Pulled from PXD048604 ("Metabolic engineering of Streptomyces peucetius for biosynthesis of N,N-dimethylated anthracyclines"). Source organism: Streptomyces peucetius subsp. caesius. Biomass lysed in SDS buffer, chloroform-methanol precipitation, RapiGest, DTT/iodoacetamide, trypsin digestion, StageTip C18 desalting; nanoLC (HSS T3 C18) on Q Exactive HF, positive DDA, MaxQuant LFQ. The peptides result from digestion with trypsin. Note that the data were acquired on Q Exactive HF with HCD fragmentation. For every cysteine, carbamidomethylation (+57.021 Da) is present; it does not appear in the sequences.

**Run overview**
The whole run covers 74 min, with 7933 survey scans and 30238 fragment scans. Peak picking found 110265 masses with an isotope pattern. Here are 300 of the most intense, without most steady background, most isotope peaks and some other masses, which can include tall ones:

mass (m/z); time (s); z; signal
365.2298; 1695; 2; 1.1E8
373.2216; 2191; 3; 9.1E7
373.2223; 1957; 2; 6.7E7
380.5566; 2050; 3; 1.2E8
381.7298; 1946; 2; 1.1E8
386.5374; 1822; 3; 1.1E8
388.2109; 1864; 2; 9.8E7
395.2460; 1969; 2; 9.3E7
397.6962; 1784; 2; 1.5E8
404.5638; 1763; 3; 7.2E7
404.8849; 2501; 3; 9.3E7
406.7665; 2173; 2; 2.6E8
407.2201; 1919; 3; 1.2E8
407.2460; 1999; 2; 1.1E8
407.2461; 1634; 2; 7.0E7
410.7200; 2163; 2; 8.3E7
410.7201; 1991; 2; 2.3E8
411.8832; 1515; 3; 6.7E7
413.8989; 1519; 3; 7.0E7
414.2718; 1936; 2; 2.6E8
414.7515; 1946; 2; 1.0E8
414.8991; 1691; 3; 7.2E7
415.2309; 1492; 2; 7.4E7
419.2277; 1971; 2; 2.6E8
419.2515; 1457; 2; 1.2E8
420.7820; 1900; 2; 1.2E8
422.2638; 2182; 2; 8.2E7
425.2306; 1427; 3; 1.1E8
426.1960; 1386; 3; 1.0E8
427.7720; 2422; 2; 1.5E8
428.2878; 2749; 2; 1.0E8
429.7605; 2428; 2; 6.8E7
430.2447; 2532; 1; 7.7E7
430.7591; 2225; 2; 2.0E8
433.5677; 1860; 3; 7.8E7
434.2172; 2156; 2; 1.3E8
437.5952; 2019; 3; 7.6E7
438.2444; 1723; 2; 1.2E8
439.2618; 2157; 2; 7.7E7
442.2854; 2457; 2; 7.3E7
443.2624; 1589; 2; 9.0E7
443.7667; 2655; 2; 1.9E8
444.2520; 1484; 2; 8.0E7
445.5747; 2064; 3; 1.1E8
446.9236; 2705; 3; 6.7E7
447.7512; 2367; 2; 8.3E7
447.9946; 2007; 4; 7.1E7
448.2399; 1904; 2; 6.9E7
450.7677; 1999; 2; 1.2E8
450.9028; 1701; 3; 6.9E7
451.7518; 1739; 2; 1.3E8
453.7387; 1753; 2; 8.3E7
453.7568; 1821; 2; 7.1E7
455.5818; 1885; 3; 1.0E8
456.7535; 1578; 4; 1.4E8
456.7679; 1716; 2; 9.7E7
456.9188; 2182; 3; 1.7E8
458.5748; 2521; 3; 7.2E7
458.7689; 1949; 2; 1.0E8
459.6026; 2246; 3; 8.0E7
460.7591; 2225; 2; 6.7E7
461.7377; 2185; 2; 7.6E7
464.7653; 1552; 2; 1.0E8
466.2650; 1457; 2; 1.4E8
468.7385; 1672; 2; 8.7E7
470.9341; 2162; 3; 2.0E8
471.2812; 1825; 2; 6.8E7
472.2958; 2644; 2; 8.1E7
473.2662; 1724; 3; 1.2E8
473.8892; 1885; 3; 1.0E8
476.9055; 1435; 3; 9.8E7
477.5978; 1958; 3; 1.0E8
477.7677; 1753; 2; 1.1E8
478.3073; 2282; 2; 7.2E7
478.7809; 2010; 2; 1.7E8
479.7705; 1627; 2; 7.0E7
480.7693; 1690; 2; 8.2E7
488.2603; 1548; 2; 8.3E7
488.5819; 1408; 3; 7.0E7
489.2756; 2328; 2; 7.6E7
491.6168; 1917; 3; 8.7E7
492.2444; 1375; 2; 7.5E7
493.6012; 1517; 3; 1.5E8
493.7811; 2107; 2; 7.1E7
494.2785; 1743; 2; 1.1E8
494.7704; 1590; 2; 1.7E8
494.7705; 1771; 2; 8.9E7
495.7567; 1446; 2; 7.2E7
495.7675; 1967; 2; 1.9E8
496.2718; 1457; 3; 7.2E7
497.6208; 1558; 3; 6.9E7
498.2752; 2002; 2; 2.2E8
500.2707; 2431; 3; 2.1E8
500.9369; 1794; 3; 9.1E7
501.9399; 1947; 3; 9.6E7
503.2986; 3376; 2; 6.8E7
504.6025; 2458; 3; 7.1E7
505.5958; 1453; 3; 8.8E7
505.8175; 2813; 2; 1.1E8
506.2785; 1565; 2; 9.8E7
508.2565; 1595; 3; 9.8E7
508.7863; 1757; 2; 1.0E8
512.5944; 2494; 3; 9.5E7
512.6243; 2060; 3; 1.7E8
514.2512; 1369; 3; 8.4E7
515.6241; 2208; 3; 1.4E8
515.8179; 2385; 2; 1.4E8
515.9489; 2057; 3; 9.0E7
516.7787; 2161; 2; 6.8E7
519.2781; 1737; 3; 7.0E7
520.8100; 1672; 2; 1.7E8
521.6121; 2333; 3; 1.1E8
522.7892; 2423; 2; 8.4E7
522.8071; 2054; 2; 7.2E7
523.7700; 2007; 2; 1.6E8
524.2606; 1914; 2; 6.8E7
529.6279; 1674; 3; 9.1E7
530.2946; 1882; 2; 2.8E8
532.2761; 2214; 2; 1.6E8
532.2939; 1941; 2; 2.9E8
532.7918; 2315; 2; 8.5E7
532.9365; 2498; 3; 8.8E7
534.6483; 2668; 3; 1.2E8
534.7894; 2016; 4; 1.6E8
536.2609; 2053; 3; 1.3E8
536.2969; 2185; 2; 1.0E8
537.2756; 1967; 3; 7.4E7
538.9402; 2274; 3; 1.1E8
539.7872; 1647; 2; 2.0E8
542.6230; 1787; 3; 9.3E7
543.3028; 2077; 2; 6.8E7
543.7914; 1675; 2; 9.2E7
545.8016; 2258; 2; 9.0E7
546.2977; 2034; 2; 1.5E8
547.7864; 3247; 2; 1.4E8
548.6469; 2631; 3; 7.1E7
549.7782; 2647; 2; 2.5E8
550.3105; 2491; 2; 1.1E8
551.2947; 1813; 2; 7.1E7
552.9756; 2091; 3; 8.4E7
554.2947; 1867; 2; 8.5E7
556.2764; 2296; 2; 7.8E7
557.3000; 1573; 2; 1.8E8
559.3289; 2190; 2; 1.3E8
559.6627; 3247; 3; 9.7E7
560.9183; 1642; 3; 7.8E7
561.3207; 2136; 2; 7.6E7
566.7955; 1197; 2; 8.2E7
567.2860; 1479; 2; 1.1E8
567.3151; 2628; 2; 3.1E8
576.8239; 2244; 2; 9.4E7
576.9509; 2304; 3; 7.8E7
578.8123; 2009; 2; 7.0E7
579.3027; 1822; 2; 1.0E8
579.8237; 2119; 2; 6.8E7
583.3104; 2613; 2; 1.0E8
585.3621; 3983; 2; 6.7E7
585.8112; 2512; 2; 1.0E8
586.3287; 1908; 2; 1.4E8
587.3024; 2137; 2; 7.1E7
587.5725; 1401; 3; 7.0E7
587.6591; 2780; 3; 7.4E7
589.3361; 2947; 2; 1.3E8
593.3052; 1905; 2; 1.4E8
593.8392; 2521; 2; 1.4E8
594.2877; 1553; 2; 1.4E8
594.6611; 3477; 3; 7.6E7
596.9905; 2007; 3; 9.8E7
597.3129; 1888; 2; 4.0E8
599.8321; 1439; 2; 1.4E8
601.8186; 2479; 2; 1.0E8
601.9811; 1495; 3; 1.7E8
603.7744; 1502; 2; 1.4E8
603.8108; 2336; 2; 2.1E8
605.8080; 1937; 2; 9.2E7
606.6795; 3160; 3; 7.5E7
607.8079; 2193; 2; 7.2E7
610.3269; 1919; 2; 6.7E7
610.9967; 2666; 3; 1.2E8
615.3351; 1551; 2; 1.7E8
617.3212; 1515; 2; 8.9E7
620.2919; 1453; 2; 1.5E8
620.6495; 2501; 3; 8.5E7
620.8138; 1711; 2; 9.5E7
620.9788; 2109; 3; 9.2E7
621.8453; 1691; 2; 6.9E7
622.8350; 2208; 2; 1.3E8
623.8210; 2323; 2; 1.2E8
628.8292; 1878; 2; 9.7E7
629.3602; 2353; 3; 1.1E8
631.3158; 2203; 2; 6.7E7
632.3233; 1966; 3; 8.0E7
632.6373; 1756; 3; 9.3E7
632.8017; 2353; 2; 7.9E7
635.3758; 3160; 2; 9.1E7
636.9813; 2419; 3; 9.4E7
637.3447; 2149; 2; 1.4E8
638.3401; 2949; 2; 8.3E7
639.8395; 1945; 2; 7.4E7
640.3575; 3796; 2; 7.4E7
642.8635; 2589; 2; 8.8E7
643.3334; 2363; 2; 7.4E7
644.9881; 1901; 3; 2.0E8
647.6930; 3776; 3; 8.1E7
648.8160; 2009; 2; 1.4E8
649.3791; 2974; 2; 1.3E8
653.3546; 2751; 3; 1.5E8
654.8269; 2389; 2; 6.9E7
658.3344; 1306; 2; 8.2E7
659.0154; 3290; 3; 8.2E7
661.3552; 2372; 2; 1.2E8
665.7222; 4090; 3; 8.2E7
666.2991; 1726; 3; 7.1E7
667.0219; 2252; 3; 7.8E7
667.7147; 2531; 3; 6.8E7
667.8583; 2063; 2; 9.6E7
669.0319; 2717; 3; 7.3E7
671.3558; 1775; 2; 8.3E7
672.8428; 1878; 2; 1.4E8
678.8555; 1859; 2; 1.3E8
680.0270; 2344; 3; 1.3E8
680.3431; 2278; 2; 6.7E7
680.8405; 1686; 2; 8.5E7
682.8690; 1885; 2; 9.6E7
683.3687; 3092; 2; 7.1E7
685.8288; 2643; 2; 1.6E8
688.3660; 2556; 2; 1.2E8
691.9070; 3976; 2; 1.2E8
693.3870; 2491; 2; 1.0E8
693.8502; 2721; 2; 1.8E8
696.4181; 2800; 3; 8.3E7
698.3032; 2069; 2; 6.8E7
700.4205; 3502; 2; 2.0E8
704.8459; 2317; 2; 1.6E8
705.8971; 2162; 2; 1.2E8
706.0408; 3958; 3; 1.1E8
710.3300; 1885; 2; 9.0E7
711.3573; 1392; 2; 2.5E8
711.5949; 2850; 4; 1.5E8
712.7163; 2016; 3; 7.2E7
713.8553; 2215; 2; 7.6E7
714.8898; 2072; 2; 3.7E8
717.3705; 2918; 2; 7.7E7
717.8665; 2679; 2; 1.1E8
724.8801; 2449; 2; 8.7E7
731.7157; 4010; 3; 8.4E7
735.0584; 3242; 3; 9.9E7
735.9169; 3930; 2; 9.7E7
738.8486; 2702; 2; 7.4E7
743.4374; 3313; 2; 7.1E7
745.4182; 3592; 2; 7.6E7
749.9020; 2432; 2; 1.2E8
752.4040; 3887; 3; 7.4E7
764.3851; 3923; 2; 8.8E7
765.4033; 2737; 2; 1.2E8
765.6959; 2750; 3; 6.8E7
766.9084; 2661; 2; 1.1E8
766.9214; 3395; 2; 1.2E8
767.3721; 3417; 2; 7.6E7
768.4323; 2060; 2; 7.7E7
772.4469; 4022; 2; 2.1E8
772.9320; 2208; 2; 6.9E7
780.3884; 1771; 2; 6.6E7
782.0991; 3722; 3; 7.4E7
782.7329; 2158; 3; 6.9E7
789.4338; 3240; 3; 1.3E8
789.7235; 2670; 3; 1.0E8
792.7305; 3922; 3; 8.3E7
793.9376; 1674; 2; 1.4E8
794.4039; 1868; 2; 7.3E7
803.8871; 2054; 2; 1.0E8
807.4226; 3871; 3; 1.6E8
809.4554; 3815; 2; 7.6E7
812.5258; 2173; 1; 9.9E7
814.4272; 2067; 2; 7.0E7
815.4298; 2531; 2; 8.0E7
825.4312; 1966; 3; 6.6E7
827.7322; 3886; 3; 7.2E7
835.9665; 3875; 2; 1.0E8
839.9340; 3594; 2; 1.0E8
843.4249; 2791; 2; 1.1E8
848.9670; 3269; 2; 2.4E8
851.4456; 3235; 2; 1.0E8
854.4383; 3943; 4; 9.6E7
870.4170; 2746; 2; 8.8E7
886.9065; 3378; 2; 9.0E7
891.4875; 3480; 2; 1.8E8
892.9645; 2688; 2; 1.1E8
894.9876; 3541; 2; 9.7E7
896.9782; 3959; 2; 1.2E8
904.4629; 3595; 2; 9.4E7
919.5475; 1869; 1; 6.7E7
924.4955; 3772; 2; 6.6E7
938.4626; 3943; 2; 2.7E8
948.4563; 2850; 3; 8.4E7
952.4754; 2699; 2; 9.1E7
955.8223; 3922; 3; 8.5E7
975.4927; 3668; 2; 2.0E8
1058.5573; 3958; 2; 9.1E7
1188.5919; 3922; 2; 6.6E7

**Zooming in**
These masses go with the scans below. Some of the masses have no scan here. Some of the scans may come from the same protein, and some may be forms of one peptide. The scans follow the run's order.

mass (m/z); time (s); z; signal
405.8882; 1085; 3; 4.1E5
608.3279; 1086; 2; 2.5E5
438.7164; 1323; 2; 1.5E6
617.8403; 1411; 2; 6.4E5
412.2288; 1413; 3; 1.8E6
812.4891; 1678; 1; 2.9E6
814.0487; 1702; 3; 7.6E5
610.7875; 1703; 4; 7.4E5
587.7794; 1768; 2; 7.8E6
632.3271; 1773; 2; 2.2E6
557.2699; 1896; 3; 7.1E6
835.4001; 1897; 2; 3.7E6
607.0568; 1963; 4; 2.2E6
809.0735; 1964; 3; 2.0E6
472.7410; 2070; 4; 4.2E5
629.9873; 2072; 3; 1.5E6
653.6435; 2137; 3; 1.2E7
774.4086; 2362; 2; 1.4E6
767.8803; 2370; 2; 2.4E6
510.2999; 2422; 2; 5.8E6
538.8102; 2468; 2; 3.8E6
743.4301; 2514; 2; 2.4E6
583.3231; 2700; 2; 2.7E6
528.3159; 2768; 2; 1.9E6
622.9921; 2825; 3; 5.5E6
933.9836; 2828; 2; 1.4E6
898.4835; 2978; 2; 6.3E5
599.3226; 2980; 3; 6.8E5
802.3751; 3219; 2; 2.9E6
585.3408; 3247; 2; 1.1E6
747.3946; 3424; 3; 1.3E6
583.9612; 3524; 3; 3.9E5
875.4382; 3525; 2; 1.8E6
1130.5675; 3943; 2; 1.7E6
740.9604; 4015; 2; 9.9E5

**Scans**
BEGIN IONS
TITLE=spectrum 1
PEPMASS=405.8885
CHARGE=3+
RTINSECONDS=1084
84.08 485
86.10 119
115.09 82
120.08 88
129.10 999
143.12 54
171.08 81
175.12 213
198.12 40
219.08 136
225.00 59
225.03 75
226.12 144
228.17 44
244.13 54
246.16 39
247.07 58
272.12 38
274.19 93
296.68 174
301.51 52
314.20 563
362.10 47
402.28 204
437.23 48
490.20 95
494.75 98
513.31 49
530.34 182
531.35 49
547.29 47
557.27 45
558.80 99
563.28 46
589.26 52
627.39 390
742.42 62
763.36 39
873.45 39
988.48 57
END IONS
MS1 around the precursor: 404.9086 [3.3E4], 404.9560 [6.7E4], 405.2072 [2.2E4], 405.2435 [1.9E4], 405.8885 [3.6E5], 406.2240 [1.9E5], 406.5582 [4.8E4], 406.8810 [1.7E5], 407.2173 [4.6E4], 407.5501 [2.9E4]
Fragment ions: 175.12 = y(1) +R, 274.19 = y(2) +V, 402.28 = y(3) +K, 530.34 = y(4) +Q, 627.39 = y(5) +P, 314.20 = y(5) 2+, 742.42 = y(6) +D, 873.45 = y(7) +M, 437.23 = y(7) 2+, 988.48 = y(8) +D, 494.75 = y(8) 2+, 558.80 = y(9) 2+ +K, 228.17 = b(2) +VK, 589.26 = b(5) +DMD, 513.31 = y(4)-NH3, 198.12 = PQ-CO internal, 219.08 = DM-CO internal, 226.12 = PQ internal, 244.13 = KD internal, 247.07 = DM internal, 362.10 = DMD internal, 490.20 = KDMD internal, 84.08 = Imm-K-NH3
Best hit: VKDMDPQKVR
P(correct): 99%

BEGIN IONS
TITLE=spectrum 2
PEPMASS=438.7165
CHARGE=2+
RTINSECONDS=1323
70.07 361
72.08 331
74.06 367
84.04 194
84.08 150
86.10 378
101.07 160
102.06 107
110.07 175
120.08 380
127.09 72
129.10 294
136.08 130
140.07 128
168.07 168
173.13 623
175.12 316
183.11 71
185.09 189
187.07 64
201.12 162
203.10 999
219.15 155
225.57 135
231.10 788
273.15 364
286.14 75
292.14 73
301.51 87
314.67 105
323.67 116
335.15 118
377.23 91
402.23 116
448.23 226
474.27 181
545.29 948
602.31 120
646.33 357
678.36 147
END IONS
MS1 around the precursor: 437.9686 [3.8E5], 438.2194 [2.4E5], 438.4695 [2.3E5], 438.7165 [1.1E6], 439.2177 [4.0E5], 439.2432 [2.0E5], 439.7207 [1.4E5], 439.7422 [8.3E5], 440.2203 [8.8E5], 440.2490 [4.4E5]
Fragment ions: 175.12 = y(1) +R, 335.15 = y(2) +C, 448.23 = y(3) +L, 545.29 = y(4) +P, 273.15 = y(4) 2+, 646.33 = y(5) +T, 323.67 = y(5) 2+, 231.10 = b(2) +TE, 314.67 = y(5)-H2O 2+, 74.06 = a(1), 203.10 = a(2), 70.07 = Imm-P, 84.04 = Imm-E-H2O, 86.10 = Imm-L/I, 102.06 = Imm-E
Best hit: TETPLCR
P(correct): 99%
Protein: 3-oxoacyl-ACP reductase (OGH68_06720, A0ABY6I2Y5)

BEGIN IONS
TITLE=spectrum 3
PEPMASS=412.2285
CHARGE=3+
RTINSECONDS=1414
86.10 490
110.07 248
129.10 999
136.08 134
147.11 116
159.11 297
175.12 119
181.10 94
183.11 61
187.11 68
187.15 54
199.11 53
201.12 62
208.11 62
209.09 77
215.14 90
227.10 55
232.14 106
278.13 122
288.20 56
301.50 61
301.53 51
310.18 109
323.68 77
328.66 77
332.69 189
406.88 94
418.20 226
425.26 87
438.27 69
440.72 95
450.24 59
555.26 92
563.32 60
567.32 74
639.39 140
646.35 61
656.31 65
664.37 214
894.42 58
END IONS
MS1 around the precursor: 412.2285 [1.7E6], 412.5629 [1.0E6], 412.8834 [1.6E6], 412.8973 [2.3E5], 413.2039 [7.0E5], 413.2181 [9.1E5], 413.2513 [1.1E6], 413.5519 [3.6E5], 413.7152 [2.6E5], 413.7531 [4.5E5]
Fragment ions: 147.11 = y(1) +K, 310.18 = y(2) +Y, 438.27 = y(3) +K, 567.32 = y(4) +E, 664.37 = y(5) +P, 332.69 = y(5) 2+, 894.42 = y(7) +DD, 129.10 = y(1)-H2O, 646.35 = y(5)-H2O, 323.68 = y(5)-H2O 2+, 86.10 = Imm-L/I, 136.08 = Imm-Y
Best hit: VKLDDPEKYK
P(correct): 99%
Protein: Cell division protein FtsX (ftsX, A0ABY6I5X9)

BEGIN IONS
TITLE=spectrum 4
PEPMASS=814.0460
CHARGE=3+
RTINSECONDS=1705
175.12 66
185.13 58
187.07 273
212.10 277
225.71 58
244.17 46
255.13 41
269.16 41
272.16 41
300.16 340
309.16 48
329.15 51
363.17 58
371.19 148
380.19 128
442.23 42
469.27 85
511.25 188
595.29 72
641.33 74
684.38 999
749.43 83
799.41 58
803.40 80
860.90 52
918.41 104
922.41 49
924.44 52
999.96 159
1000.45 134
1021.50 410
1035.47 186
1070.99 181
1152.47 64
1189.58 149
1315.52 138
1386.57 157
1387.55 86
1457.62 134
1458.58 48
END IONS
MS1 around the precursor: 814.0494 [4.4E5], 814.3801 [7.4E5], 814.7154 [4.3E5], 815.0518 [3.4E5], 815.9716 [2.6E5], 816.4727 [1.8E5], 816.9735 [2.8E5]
Fragment ions: 175.12 = y(1) +R, 684.38 = y(7), 799.41 = y(8) +D, 803.40 = y(14) 2+, 860.90 = y(15) 2+ +D, 918.41 = y(16) 2+ +D, 999.96 = y(17) 2+ +Y, 1035.47 = y(18) 2+ +A, 1070.99 = y(19) 2+ +A, 187.07 = b(2) +N[Deamidated]A, 300.16 = b(3) +L, 371.19 = b(4) +A, 442.23 = b(5) +A, 272.16 = a(3), 185.13 = AL internal
Best hit: N[Deamidated]ALAAYDDQERQQHDPQGVGAR
P(correct): 90%

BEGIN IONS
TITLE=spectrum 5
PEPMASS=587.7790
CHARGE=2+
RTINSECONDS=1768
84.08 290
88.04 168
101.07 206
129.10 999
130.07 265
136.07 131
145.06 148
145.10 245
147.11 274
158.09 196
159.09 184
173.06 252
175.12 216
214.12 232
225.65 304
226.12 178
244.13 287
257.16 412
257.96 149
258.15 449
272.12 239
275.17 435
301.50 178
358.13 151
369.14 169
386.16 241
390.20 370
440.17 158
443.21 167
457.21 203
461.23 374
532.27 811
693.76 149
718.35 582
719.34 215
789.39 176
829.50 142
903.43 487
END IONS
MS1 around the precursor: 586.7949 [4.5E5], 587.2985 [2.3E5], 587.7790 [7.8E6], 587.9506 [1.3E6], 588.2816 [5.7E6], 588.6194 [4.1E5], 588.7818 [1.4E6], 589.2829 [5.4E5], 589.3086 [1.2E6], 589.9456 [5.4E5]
Fragment ions: 147.11 = y(1) +K, 275.17 = y(2) +Q, 390.20 = y(3) +D, 461.23 = y(4) +A, 532.27 = y(5) +A, 718.35 = y(6) +W, 789.39 = y(7) +A, 903.43 = y(8) +N, 173.06 = b(2) +DG, 272.12 = b(3) +V, 386.16 = b(4) +N, 457.21 = b(5) +A, 129.10 = y(1)-H2O, 257.16 = y(2)-H2O, 258.15 = y(2)-NH3, 443.21 = y(8)-H2O 2+, 369.14 = b(4)-NH3, 440.17 = b(5)-NH3, 88.04 = a(1), 145.06 = a(2), 244.13 = a(3), 214.12 = VN internal, 84.08 = Imm-K-NH3, 101.07 = Imm-Q, 159.09 = Imm-W
Best hit: DGVNAWAADQK
P(correct): 99%

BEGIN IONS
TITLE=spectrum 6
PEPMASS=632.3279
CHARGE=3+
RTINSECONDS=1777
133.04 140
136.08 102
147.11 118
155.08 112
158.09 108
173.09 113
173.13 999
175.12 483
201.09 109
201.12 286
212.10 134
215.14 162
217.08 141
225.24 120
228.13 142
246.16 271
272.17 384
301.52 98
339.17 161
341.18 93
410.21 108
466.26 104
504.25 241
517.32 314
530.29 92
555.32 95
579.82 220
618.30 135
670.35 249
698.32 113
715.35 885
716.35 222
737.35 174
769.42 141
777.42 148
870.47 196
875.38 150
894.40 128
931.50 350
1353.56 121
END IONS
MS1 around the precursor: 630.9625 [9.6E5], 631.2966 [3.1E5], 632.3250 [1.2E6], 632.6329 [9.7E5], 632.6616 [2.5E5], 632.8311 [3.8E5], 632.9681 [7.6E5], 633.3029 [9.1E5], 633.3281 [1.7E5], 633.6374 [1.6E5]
Fragment ions: no ion series assigned
Best hit: not identified

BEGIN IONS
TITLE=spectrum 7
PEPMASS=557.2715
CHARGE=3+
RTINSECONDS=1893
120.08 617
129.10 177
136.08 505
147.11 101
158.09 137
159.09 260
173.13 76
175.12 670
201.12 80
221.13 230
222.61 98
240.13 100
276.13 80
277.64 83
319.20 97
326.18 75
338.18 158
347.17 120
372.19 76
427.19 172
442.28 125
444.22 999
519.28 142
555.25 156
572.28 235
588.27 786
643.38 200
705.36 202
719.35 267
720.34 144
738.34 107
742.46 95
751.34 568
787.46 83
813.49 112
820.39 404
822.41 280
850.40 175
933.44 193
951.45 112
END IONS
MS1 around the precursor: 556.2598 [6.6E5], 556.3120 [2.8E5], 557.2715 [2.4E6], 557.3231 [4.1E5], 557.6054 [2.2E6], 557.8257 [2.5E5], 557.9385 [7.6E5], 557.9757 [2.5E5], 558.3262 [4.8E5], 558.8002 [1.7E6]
Fragment ions: 175.12 = y(1) +R, 347.17 = y(3) +GD, 444.22 = y(4) +P, 222.61 = y(4) 2+, 572.28 = y(5) +Q, 719.35 = y(6) +F, 820.39 = y(7) +T, 588.27 = b(5), 751.34 = b(6) +Y, 850.40 = b(7) +V, 951.45 = b(8) +T, 158.09 = y(1)-NH3, 427.19 = y(4)-NH3, 555.25 = y(5)-NH3, 277.64 = y(5)-H2O 2+, 933.44 = b(8)-H2O, 822.41 = a(7), 173.13 = VT-CO internal, 201.12 = VT internal, 276.13 = FQ internal, 120.08 = Imm-F, 136.08 = Imm-Y
Best hit: TRNTDYVTFQPGDR
P(correct): 99%

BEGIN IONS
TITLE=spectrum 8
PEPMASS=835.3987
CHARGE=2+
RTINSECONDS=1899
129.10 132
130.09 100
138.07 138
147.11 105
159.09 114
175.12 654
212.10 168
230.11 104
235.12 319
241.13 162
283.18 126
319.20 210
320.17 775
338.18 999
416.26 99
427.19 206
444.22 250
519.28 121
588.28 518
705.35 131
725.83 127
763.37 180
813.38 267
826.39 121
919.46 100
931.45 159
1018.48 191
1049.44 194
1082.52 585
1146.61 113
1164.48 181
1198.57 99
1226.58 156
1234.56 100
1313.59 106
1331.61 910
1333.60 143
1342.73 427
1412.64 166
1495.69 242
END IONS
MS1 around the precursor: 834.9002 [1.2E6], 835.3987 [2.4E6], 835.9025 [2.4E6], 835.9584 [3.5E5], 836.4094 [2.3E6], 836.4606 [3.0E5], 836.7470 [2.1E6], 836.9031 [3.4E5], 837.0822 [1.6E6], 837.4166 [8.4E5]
The same neutral mass as scan 7, at another charge and at about the same time. Shared peaks include scan 7's b(5), y(1) and y(4).
Fragment ions: 175.12 = y(1) +R, 444.22 = y(4) +PGD, 919.46 = y(8), 1082.52 = y(9) +Y, 1412.64 = y(12) +NTD, 588.28 = b(5), 1226.58 = b(10), 1495.69 = b(13) +PGD, 427.19 = y(4)-NH3, 241.13 = b(2)-NH3, 826.39 = precursor-H2O 2+
Best hit: TRNTDYVTFQPGDR
P(correct): 90%

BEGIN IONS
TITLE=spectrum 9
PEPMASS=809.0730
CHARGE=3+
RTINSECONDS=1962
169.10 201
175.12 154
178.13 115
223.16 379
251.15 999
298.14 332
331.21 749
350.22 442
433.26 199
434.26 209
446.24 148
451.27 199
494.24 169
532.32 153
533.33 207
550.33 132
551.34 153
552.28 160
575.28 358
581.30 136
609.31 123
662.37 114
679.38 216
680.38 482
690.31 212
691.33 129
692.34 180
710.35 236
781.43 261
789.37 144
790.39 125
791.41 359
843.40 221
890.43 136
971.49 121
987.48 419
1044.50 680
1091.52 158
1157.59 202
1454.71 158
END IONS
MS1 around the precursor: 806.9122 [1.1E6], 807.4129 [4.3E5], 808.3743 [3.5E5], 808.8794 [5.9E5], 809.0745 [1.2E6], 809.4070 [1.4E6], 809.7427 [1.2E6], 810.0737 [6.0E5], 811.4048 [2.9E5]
Fragment ions: 175.12 = y(1) +R, 331.21 = y(3) +GV, 446.24 = y(4) +N[Deamidated], 575.28 = y(5) +E, 690.31 = y(6) +D, 789.37 = y(7) +V, 890.43 = y(8) +T, 987.48 = y(9) +P, 494.24 = y(9) 2+, 1044.50 = y(10) +G, 1157.59 = y(11) +I, 1454.71 = y(14) +PAE, 552.28 = b(5), 843.40 = b(7) +QY, 971.49 = b(8) +K, 298.14 = PAE internal
Best hit: LTAHEQYKPAEIGPTVDEN[Deamidated]GVR
P(correct): 99%

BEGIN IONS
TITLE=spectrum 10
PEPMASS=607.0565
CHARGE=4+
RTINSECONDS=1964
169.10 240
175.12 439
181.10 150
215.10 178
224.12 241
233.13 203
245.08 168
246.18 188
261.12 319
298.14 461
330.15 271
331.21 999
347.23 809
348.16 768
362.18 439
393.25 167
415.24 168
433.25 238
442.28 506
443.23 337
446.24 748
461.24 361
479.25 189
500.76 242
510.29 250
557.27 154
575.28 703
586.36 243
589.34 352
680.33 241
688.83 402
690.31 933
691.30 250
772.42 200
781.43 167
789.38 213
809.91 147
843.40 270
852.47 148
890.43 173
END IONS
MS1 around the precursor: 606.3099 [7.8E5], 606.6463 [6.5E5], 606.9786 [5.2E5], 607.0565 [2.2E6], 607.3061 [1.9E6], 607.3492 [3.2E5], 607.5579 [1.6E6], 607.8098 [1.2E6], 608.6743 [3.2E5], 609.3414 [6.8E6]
Same neutral mass as scan 9, at another charge and at about the same time. Recurring here: that scan's b(7), y(1), y(3), y(4), y(5), y(6), y(7) and y(8).
Fragment ions: 175.12 = y(1) +R, 331.21 = y(3) +GV, 446.24 = y(4) +N[Deamidated], 575.28 = y(5) +E, 690.31 = y(6) +D, 789.38 = y(7) +V, 890.43 = y(8) +T, 680.33 = b(6), 843.40 = b(7) +Y, 461.24 = b(12) 3+, 557.27 = y(5)-H2O, 809.91 = b(15)-H2O 2+, 298.14 = PAE internal
Best hit: LTAHEQYKPAEIGPTVDEN[Deamidated]GVR
P(correct): 90%

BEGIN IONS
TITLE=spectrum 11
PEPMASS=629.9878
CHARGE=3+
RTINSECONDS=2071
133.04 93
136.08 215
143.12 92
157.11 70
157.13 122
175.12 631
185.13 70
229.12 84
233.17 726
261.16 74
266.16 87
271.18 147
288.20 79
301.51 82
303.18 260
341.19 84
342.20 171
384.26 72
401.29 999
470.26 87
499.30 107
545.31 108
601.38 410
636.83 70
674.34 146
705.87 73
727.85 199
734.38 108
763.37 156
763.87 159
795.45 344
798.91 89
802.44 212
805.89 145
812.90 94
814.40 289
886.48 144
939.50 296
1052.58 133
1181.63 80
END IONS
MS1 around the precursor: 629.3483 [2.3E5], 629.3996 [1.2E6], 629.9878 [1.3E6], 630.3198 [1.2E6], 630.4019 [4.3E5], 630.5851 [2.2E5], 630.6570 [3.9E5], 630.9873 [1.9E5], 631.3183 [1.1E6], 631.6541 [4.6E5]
Fragment ions: 175.12 = y(1) +R, 303.18 = y(2) +Q, 545.31 = y(4) +LE, 674.34 = y(5) +E, 802.44 = y(6) +K, 939.50 = y(7) +H, 470.26 = y(7) 2+, 1052.58 = y(8) +I, 1181.63 = y(9) +E, 705.87 = y(11) 2+ +TQ, 734.38 = y(12) 2+ +G, 814.40 = y(13) 2+ +C, 261.16 = b(2) +FI, 157.11 = y(1)-H2O, 805.89 = y(13)-NH3 2+, 233.17 = a(2), 266.16 = HK internal, 133.04 = Imm-C(cam)
Best hit: FICGTQEIHKELEQR
P(correct): 99%
Protein: 2-amino-3-ketobutyrate coenzyme A ligase (kbl, A0ABY6IGE9)

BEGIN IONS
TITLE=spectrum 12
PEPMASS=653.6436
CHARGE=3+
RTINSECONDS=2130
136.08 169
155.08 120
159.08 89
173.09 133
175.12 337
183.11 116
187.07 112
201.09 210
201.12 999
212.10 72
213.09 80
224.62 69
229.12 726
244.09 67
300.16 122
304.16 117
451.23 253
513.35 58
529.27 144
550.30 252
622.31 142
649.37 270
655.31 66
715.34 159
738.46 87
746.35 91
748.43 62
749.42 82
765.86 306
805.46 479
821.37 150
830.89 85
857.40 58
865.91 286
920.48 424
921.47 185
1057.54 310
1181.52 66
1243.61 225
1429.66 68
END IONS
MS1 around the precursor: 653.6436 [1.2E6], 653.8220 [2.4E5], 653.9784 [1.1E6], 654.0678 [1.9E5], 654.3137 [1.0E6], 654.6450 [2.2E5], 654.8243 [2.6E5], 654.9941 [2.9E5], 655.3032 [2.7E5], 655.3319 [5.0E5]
Fragment ions: no ion series assigned
Best hit: no peptide assigned

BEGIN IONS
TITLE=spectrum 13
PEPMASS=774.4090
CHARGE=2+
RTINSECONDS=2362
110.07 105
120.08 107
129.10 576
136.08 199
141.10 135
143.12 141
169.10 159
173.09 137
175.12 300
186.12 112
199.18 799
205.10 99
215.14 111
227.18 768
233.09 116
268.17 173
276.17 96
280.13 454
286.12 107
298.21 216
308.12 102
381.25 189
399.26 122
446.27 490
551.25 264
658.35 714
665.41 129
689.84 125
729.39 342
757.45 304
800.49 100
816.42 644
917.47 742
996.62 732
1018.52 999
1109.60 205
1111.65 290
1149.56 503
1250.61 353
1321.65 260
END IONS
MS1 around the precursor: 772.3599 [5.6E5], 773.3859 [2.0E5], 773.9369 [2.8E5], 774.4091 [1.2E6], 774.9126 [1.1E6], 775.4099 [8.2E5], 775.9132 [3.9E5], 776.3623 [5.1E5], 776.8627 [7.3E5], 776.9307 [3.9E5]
Fragment ions: 175.12 = y(1) +R, 276.17 = y(2) +T, 446.27 = y(4) +AV, 658.35 = y(6) +PD, 729.39 = y(7) +A, 816.42 = y(8) +S, 917.47 = y(9) +T, 1018.52 = y(10) +T, 1149.56 = y(11) +M, 1250.61 = y(12) +T, 1321.65 = y(13) +A, 227.18 = b(2) +LL, 298.21 = b(3) +A, 399.26 = b(4) +T, 381.25 = b(4)-H2O, 199.18 = a(2), 141.10 = AP-CO internal, 169.10 = AP internal, 173.09 = AT internal, 205.10 = TM-CO internal, 233.09 = TM internal
Best hit: LLATMTTSAPDAVTR
P(correct): 99%

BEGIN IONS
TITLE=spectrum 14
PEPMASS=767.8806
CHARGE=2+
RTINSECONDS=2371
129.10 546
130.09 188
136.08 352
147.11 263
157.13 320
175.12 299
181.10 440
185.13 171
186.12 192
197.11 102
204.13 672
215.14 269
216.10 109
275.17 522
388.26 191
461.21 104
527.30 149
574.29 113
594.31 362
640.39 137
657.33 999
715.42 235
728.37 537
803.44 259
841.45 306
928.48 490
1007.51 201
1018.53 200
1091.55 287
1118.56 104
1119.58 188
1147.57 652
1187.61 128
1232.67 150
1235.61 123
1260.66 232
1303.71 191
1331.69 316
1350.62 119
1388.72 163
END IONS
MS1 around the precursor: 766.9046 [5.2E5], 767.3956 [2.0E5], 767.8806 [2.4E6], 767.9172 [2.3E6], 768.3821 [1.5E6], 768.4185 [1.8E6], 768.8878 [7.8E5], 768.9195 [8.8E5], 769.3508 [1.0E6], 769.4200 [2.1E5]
Fragment ions: 175.12 = y(1) +R, 461.21 = y(5), 657.33 = y(7) +PV, 728.37 = y(8) +A, 841.45 = y(9) +L, 928.48 = y(10) +S, 1091.55 = y(11) +Y, 1235.61 = y(13) +GS, 1350.62 = y(14) +D, 185.13 = b(2) +AL, 157.13 = a(2), 136.08 = Imm-Y
Best hit: ALDGSYSLAPVGGGDR
P(correct): 99%
Further peaks fit a co-eluting peptide: GRLAELYSQELAGK/2 at m/z 767.92, with 147.11 = y(1), 204.13 = y(2), 275.17 = y(3), 527.30 = b(5), 803.44 = b(7), 1018.53 = b(9), 1147.57 = b(10), 1260.66 = b(11), 1331.69 = b(12), 1388.72 = b(13)

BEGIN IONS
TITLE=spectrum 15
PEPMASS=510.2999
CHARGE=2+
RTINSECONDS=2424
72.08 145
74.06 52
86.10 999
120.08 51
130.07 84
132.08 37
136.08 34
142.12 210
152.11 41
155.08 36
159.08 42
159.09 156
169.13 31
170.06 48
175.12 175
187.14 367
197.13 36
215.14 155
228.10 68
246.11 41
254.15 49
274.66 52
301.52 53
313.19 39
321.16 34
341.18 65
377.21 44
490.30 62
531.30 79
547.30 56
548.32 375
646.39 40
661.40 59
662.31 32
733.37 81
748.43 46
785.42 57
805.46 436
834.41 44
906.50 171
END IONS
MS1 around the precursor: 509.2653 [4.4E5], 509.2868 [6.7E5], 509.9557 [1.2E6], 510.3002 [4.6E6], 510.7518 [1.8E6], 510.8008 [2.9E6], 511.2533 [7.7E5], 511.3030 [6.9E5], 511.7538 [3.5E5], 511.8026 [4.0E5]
Fragment ions: 175.12 = y(1) +R, 548.32 = y(4) +PLY, 274.66 = y(4) 2+, 661.40 = y(5) +L, 748.43 = y(6) +S, 805.46 = y(7) +G, 906.50 = y(8) +T, 215.14 = b(2) +IT, 321.16 = y(2)-NH3, 531.30 = y(4)-NH3, 197.13 = b(2)-H2O, 254.15 = b(3)-H2O, 341.18 = b(4)-H2O, 187.14 = a(2), 159.08 = TG internal, 228.10 = TGS-H2O internal, 246.11 = TGS internal, 74.06 = Imm-T, 86.10 = Imm-L/I, 136.08 = Imm-Y
Best hit: ITGSLPLYR
P(correct): 99%

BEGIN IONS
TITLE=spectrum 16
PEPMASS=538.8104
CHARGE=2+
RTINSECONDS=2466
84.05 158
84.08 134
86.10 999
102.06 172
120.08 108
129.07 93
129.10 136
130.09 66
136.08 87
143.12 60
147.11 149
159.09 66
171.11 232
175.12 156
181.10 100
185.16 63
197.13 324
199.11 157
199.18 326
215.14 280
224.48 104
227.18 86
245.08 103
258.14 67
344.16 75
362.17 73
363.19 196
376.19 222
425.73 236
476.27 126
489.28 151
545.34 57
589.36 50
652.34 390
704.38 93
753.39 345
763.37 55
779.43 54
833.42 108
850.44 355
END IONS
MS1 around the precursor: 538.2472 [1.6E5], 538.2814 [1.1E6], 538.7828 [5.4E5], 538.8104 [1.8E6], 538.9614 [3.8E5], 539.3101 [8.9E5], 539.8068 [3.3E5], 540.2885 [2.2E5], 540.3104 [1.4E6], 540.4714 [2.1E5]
Fragment ions: 175.12 = y(1) +R, 376.19 = y(4) +GGS, 489.28 = y(5) +L, 652.34 = y(6) +Y, 753.39 = y(7) +T, 850.44 = y(8) +P, 425.73 = y(8) 2+, 227.18 = b(2) +LL, 833.42 = y(8)-NH3, 199.18 = a(2), 143.12 = LG-CO internal, 171.11 = LG internal, 181.10 = PT-H2O internal, 199.11 = PT internal, 344.16 = PTY-H2O internal, 362.17 = PTY internal, 86.10 = Imm-L/I, 136.08 = Imm-Y
Best hit: LLPTYLGGSR
P(correct): 99%

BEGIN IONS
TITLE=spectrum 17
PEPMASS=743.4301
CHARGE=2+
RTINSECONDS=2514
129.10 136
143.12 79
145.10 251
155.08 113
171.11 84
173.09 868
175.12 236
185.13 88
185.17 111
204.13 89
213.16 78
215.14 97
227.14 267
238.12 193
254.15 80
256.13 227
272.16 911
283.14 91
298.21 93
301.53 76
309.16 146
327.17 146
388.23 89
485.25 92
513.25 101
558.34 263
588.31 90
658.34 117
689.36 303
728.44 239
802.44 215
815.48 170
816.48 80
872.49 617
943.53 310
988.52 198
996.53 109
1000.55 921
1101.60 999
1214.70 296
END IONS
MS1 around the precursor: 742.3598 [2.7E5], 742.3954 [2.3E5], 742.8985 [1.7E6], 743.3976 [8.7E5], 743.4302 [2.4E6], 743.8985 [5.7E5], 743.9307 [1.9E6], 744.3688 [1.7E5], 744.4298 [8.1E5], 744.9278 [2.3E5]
Fragment ions: 175.12 = y(1) +R, 388.23 = y(4) +AAA, 558.34 = y(6) +GL, 728.44 = y(8) +GI, 815.48 = y(9) +S, 872.49 = y(10) +G, 943.53 = y(11) +A, 1000.55 = y(12) +G, 1101.60 = y(13) +T, 1214.70 = y(14) +I, 173.09 = b(2) +TA, 272.16 = b(3) +V, 155.08 = b(2)-H2O, 254.15 = b(3)-H2O, 145.10 = a(2), 143.12 = AV-CO internal, 171.11 = AV internal, 185.13 = LA internal, 185.17 = VI-CO internal, 213.16 = VI internal, 215.14 = IT internal
Best hit: TAVITGAGSGIGLAAAR
P(correct): 90%
Protein: 3-oxoacyl-ACP reductase (OGH68_06720, A0ABY6I2Y5)

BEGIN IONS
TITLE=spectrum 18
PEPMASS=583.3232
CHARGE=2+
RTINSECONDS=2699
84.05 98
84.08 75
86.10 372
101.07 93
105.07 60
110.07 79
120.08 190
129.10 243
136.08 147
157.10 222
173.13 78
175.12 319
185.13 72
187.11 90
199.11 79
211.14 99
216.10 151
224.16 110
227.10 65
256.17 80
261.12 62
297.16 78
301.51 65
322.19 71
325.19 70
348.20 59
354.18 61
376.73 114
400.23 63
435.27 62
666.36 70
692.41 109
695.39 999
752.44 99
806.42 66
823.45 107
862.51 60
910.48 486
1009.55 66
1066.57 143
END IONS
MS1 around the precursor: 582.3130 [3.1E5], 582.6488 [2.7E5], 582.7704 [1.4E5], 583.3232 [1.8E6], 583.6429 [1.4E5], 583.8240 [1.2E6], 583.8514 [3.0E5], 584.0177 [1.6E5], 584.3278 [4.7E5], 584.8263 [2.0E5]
Fragment ions: 175.12 = y(1) +R, 322.19 = y(2) +F, 435.27 = y(3) +L, 695.39 = y(5) +PY, 348.20 = y(5) 2+, 823.45 = y(6) +Q, 910.48 = y(7) +S, 1009.55 = y(8) +V, 1066.57 = y(9) +G, 157.10 = b(2) +VG, 256.17 = b(3) +V, 806.42 = y(6)-NH3, 325.19 = b(4)-H2O, 129.10 = a(2), 187.11 = VS internal, 216.10 = SQ internal, 261.12 = PY internal, 84.05 = Imm-Q-NH3, 86.10 = Imm-L/I, 101.07 = Imm-Q, 120.08 = Imm-F, 136.08 = Imm-Y
Best hit: VGVSQPYLFR
P(correct): 99%

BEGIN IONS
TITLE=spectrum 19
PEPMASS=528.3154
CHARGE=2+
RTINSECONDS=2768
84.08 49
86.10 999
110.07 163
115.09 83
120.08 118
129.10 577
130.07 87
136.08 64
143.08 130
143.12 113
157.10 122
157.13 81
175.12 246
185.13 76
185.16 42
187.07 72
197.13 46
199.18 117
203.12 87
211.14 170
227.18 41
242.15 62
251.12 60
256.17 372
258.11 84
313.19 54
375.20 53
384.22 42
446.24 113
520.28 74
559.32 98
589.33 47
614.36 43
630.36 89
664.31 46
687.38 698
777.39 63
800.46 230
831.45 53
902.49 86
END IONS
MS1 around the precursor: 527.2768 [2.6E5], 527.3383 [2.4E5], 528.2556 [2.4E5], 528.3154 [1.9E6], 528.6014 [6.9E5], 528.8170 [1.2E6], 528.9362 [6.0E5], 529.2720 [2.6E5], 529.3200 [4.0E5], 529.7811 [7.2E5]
Fragment ions: 175.12 = y(1) +R, 375.20 = y(3) +AE, 446.24 = y(4) +A, 559.32 = y(5) +L, 630.36 = y(6) +A, 687.38 = y(7) +G, 800.46 = y(8) +L, 143.08 = b(2) +AA, 256.17 = b(3) +L, 115.09 = a(2), 157.13 = AL-CO internal, 185.13 = AL internal, 199.18 = LL-CO internal, 227.18 = LL internal, 242.15 = LGA internal, 313.19 = GALA internal, 86.10 = Imm-L/I
Best hit: AALLGALAAER
P(correct): 99%

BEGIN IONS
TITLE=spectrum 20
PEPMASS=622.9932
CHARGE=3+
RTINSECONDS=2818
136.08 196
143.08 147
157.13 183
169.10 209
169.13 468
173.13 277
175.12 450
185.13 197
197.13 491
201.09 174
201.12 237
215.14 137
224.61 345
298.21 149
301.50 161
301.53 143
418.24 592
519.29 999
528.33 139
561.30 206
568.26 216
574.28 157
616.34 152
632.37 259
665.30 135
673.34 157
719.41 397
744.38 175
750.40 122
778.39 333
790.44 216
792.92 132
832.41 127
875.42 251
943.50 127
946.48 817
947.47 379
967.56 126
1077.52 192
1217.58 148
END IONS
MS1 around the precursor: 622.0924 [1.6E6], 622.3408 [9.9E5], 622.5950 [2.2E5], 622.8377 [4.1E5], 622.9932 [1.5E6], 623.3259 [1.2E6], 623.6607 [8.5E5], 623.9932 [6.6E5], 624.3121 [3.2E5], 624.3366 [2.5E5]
Fragment ions: 175.12 = y(1) +R, 418.24 = y(4) +GSV, 519.29 = y(5) +T, 632.37 = y(6) +I, 719.41 = y(7) +S, 790.44 = y(8) +A, 568.26 = b(5), 665.30 = b(6) +P, 778.39 = b(7) +I, 946.48 = b(9) +PA, 1077.52 = b(10) +M, 1217.58 = b(12)-H2O, 750.40 = a(7), 169.10 = PA internal, 173.13 = SI-CO internal, 197.13 = IT-H2O internal, 201.12 = SI internal, 215.14 = IT internal
Best hit: AMVEHPIPAMASITGSVR
P(correct): 99%

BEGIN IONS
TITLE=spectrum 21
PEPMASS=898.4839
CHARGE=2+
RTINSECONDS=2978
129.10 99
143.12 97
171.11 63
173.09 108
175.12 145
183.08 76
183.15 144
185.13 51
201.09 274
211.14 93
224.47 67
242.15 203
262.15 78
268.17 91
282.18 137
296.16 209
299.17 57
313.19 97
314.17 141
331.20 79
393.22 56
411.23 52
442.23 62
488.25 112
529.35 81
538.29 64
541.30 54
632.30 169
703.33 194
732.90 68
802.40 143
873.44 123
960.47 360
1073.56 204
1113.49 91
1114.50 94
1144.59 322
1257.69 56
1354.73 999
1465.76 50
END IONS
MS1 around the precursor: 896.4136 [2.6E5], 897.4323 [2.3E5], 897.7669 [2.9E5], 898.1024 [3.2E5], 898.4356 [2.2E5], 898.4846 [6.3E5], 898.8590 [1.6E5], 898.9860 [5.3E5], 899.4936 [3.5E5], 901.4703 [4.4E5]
Fragment ions: 175.12 = y(1) +R, 262.15 = y(2) +S, 488.25 = y(4) +PE, 632.30 = y(6) +GS, 703.33 = y(7) +A, 802.40 = y(8) +V, 873.44 = y(9) +A, 960.47 = y(10) +S, 1073.56 = y(11) +L, 1144.59 = y(12) +A, 1257.69 = y(13) +I, 1354.73 = y(14) +P, 201.09 = b(2) +EA, 314.17 = b(3) +L, 442.23 = b(4) +Q, 1465.76 = y(15)-NH3, 732.90 = y(15)-H2O 2+, 183.08 = b(2)-H2O, 296.16 = b(3)-H2O, 173.09 = a(2), 143.12 = AV-CO internal, 171.11 = AV internal, 183.15 = PI-CO internal, 185.13 = AL internal, 211.14 = PI internal, 242.15 = LQ internal, 282.18 = PIA internal, 299.17 = AVAG internal, 313.19 = ALQ internal
Best hit: EALQPIALSAVAGSPESR
P(correct): 99%
Protein: MurR/RpiR family transcriptional regulator (OGH68_02660, A0ABY6I3M7)

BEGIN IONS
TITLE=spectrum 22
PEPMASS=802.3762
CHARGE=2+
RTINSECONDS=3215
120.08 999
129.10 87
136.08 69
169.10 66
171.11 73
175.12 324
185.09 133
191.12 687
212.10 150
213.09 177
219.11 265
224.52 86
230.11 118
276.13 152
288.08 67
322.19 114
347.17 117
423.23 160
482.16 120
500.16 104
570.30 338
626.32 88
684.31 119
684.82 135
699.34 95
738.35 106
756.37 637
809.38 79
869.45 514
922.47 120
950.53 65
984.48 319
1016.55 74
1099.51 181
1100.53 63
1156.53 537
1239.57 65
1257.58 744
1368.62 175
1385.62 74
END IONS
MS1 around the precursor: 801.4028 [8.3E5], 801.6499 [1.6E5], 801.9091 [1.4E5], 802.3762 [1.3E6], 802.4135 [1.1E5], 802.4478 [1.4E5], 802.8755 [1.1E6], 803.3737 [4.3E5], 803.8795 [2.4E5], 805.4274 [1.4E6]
Fragment ions: 175.12 = y(1) +R, 322.19 = y(2) +F, 423.23 = y(3) +T, 570.30 = y(4) +F, 699.34 = y(5) +E, 756.37 = y(6) +G, 869.45 = y(7) +L, 984.48 = y(8) +D, 1099.51 = y(9) +D, 1156.53 = y(10) +G, 1257.58 = y(11) +T, 1385.62 = y(12) +Q, 219.11 = b(2) +AF, 347.17 = b(3) +Q, 738.35 = y(6)-H2O, 1239.57 = y(11)-H2O, 1368.62 = y(12)-NH3, 191.12 = a(2), 171.11 = LG internal, 212.10 = QT-H2O internal, 230.11 = QT internal, 276.13 = FQ internal, 288.08 = GDD internal, 120.08 = Imm-F
Best hit: AFQTGDDLGEFTFR
P(correct): 99%

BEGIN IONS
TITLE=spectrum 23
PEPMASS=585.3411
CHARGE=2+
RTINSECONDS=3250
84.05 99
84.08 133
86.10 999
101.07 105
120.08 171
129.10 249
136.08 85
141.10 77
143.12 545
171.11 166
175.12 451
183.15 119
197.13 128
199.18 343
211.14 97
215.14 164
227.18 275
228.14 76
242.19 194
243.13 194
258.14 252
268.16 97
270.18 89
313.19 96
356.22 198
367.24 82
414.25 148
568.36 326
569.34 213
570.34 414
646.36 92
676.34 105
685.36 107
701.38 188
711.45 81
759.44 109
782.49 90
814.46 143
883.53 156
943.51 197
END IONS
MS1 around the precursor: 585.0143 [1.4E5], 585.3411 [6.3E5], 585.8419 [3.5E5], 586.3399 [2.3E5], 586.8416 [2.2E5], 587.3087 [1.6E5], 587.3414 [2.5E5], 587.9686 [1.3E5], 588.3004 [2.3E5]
Fragment ions: 175.12 = y(1) +R, 570.34 = y(6), 701.38 = y(7) +M, 814.46 = y(8) +I, 943.51 = y(9) +E, 227.18 = b(2) +LL, 356.22 = b(3) +E, 199.18 = a(2), 143.12 = GL-CO internal, 171.11 = GL internal, 215.14 = LE-CO internal, 228.14 = GLG internal, 243.13 = LE internal, 84.05 = Imm-E-H2O, 86.10 = Imm-L/I
Best hit: LLEIMPAGLGR
P(correct): 99%

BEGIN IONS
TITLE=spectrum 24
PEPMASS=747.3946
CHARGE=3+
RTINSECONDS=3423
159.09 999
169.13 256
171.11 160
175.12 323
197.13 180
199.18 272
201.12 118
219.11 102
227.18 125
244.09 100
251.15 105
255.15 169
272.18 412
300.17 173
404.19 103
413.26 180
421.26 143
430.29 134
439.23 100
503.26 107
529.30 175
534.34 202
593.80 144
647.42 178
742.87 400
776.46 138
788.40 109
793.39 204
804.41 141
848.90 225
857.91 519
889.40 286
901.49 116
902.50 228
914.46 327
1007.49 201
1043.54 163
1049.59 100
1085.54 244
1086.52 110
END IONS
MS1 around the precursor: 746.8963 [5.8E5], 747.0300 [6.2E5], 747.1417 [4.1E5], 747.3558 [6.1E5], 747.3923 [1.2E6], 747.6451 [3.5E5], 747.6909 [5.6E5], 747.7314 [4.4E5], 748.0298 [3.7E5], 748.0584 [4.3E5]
Fragment ions: 175.12 = y(1) +R, 430.29 = y(3) +VR, 804.41 = y(6) +VCD, 593.80 = y(10) 2+, 742.87 = y(13) 2+ +PSN, 793.39 = y(14) 2+ +T, 857.91 = y(15) 2+ +E, 914.46 = y(16) 2+ +I, 1007.49 = y(17) 2+ +W, 227.18 = b(2) +LL, 413.26 = b(3) +W, 848.90 = y(15)-H2O 2+, 199.18 = a(2), 171.11 = GL internal, 272.18 = LW-CO internal, 300.17 = LW internal, 159.09 = Imm-W
Best hit: LLWIETPSNPGLDVCDVRR
P(correct): 90%
Protein: Cystathionine gamma-lyase (OGH68_18430, A0ABY6I963)

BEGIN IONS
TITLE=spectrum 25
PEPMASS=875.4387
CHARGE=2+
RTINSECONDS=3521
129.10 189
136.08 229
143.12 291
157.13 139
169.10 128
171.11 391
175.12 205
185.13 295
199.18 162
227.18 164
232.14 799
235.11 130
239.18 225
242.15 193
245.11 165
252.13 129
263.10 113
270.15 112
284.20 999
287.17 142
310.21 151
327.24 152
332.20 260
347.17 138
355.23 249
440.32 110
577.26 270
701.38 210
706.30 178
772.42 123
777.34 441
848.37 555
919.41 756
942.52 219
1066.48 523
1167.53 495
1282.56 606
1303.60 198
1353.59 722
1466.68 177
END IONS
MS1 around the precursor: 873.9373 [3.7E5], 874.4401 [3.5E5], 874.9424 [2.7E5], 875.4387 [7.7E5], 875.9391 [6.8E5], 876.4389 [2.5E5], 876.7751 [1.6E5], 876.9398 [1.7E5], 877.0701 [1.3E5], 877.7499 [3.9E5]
Fragment ions: 175.12 = y(1) +R, 232.14 = y(2) +G, 347.17 = y(3) +D, 577.26 = y(5) +TE, 706.30 = y(6) +E, 777.34 = y(7) +A, 848.37 = y(8) +A, 919.41 = y(9) +A, 1066.48 = y(10) +F, 1167.53 = y(11) +T, 1282.56 = y(12) +D, 1353.59 = y(13) +A, 1466.68 = y(14) +L, 171.11 = b(2) +GL, 284.20 = b(3) +L, 143.12 = a(2), 157.13 = LA-CO internal, 185.13 = LA internal, 199.18 = LL-CO internal, 227.18 = LL internal
Best hit: GLLLADTFAAAETEDGR
P(correct): 99%

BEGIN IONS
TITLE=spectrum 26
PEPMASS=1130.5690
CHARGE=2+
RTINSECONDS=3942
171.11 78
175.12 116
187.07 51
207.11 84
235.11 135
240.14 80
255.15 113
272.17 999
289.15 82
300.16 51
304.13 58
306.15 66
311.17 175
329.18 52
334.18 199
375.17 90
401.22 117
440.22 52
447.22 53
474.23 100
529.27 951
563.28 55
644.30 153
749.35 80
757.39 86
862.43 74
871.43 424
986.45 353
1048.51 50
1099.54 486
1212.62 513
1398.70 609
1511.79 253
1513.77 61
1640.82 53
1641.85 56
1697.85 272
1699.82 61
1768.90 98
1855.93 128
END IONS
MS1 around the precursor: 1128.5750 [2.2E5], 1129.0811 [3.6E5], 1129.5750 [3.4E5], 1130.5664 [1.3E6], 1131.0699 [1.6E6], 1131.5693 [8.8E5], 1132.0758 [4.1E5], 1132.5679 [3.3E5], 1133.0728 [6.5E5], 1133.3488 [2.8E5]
Fragment ions: 175.12 = y(1) +R, 272.17 = y(2) +P, 401.22 = y(3) +E, 529.27 = y(5) +GA, 644.30 = y(6) +D, 757.39 = y(7) +L, 871.43 = y(8) +N, 986.45 = y(9) +D, 1099.54 = y(10) +L, 1212.62 = y(11) +L, 1398.70 = y(12) +W, 1511.79 = y(13) +L, 1640.82 = y(14) +E, 1697.85 = y(15) +G, 1768.90 = y(16) +A, 1855.93 = y(17) +S, 171.11 = b(2) +VA, 334.18 = b(3) +Y, 563.28 = b(6) +ASA, 749.35 = b(8) +GE, 862.43 = b(9) +L, 1048.51 = b(10) +W, 255.15 = y(2)-NH3, 474.23 = b(5)-H2O, 187.07 = GE internal, 207.11 = AY-CO internal, 235.11 = AY internal, 306.15 = AYA internal
Best hit: VAYASAGELWLLDNLDGAEPR
P(correct): 99%

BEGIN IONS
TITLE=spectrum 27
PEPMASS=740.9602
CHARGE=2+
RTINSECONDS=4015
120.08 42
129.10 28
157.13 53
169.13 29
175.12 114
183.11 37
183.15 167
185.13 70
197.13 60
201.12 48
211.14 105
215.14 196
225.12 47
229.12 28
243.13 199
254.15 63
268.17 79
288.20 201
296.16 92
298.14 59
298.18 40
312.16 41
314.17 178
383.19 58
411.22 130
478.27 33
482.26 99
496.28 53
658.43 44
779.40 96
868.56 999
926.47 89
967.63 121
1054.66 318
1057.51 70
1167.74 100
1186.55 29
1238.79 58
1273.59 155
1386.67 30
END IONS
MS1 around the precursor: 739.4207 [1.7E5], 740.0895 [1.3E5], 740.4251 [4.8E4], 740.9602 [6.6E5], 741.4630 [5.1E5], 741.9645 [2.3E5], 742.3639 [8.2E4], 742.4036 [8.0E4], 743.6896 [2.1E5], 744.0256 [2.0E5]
Fragment ions: 175.12 = y(1) +R, 288.20 = y(2) +L, 658.43 = y(6), 868.56 = y(8) +PL, 967.63 = y(9) +V, 1054.66 = y(10) +S, 1167.74 = y(11) +L, 1238.79 = y(12) +A, 243.13 = b(2) +EL, 314.17 = b(3) +A, 225.12 = b(2)-H2O, 296.16 = b(3)-H2O, 496.28 = b(5)-H2O, 215.14 = a(2), 157.13 = LA-CO internal, 169.13 = VP-CO internal, 183.11 = LS-H2O internal, 183.15 = PL-CO internal, 185.13 = LA internal, 197.13 = VP internal, 201.12 = LS internal, 211.14 = PL internal
Best hit: ELALSVPLTVLGLR
P(correct): 99%
Protein: MurR/RpiR family transcriptional regulator (OGH68_02660, A0ABY6I3M7)

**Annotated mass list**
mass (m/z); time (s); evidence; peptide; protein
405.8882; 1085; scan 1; VKDMDPQKVR; -
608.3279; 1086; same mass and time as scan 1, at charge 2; VKDMDPQKVR; -
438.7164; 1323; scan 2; TETPLCR; 3-oxoacyl-ACP reductase (A0ABY6I2Y5)
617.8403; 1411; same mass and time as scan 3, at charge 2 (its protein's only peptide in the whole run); VKLDDPEKYK; ftsX (rests on one peptide)
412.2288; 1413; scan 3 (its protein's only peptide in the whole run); VKLDDPEKYK; ftsX (rests on one peptide)
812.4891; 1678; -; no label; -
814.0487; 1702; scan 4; N[Deamidated]ALAAYDDQERQQHDPQGVGAR; -
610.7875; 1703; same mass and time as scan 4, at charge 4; N[Deamidated]ALAAYDDQERQQHDPQGVGAR; -
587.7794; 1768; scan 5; DGVNAWAADQK; -
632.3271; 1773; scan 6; no label; -
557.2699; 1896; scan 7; TRNTDYVTFQPGDR; -
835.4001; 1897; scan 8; TRNTDYVTFQPGDR; -
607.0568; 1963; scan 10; LTAHEQYKPAEIGPTVDEN[Deamidated]GVR; -
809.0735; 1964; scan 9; LTAHEQYKPAEIGPTVDEN[Deamidated]GVR; -
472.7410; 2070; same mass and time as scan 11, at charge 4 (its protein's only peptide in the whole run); FICGTQEIHKELEQR; kbl (rests on one peptide)
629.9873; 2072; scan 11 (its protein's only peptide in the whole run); FICGTQEIHKELEQR; kbl (rests on one peptide)
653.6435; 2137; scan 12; no label; -
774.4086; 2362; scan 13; LLATMTTSAPDAVTR; -
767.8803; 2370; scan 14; ALDGSYSLAPVGGGDR; -
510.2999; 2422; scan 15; ITGSLPLYR; -
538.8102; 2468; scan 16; LLPTYLGGSR; -
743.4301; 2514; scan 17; TAVITGAGSGIGLAAAR; 3-oxoacyl-ACP reductase (A0ABY6I2Y5)
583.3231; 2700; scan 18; VGVSQPYLFR; -
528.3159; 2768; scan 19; AALLGALAAER; -
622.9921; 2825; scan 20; AMVEHPIPAMASITGSVR; -
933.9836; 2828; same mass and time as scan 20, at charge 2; AMVEHPIPAMASITGSVR; -
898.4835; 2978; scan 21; EALQPIALSAVAGSPESR; MurR/RpiR family transcriptional regulator (A0ABY6I3M7)
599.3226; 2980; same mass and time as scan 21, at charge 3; EALQPIALSAVAGSPESR; MurR/RpiR family transcriptional regulator (A0ABY6I3M7)
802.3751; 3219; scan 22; AFQTGDDLGEFTFR; -
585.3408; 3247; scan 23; LLEIMPAGLGR; -
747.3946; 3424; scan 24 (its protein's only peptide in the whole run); LLWIETPSNPGLDVCDVRR; Cystathionine gamma-lyase (A0ABY6I963) (rests on one peptide)
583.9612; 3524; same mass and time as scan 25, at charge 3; GLLLADTFAAAETEDGR; -
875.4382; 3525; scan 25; GLLLADTFAAAETEDGR; -
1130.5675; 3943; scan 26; VAYASAGELWLLDNLDGAEPR; -
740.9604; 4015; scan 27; ELALSVPLTVLGLR; MurR/RpiR family transcriptional regulator (A0ABY6I3M7)

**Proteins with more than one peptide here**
- Scans 2 and 17: 2 peptides of 3-oxoacyl-ACP reductase (OGH68_06720, A0ABY6I2Y5). These scans cover residues 2-8 and 14-30 of its 260 residues.
- Scans 21 and 27: 2 peptides of MurR/RpiR family transcriptional regulator (OGH68_02660, A0ABY6I3M7). These scans cover residues 94-111 and 149-162 of its 307 residues.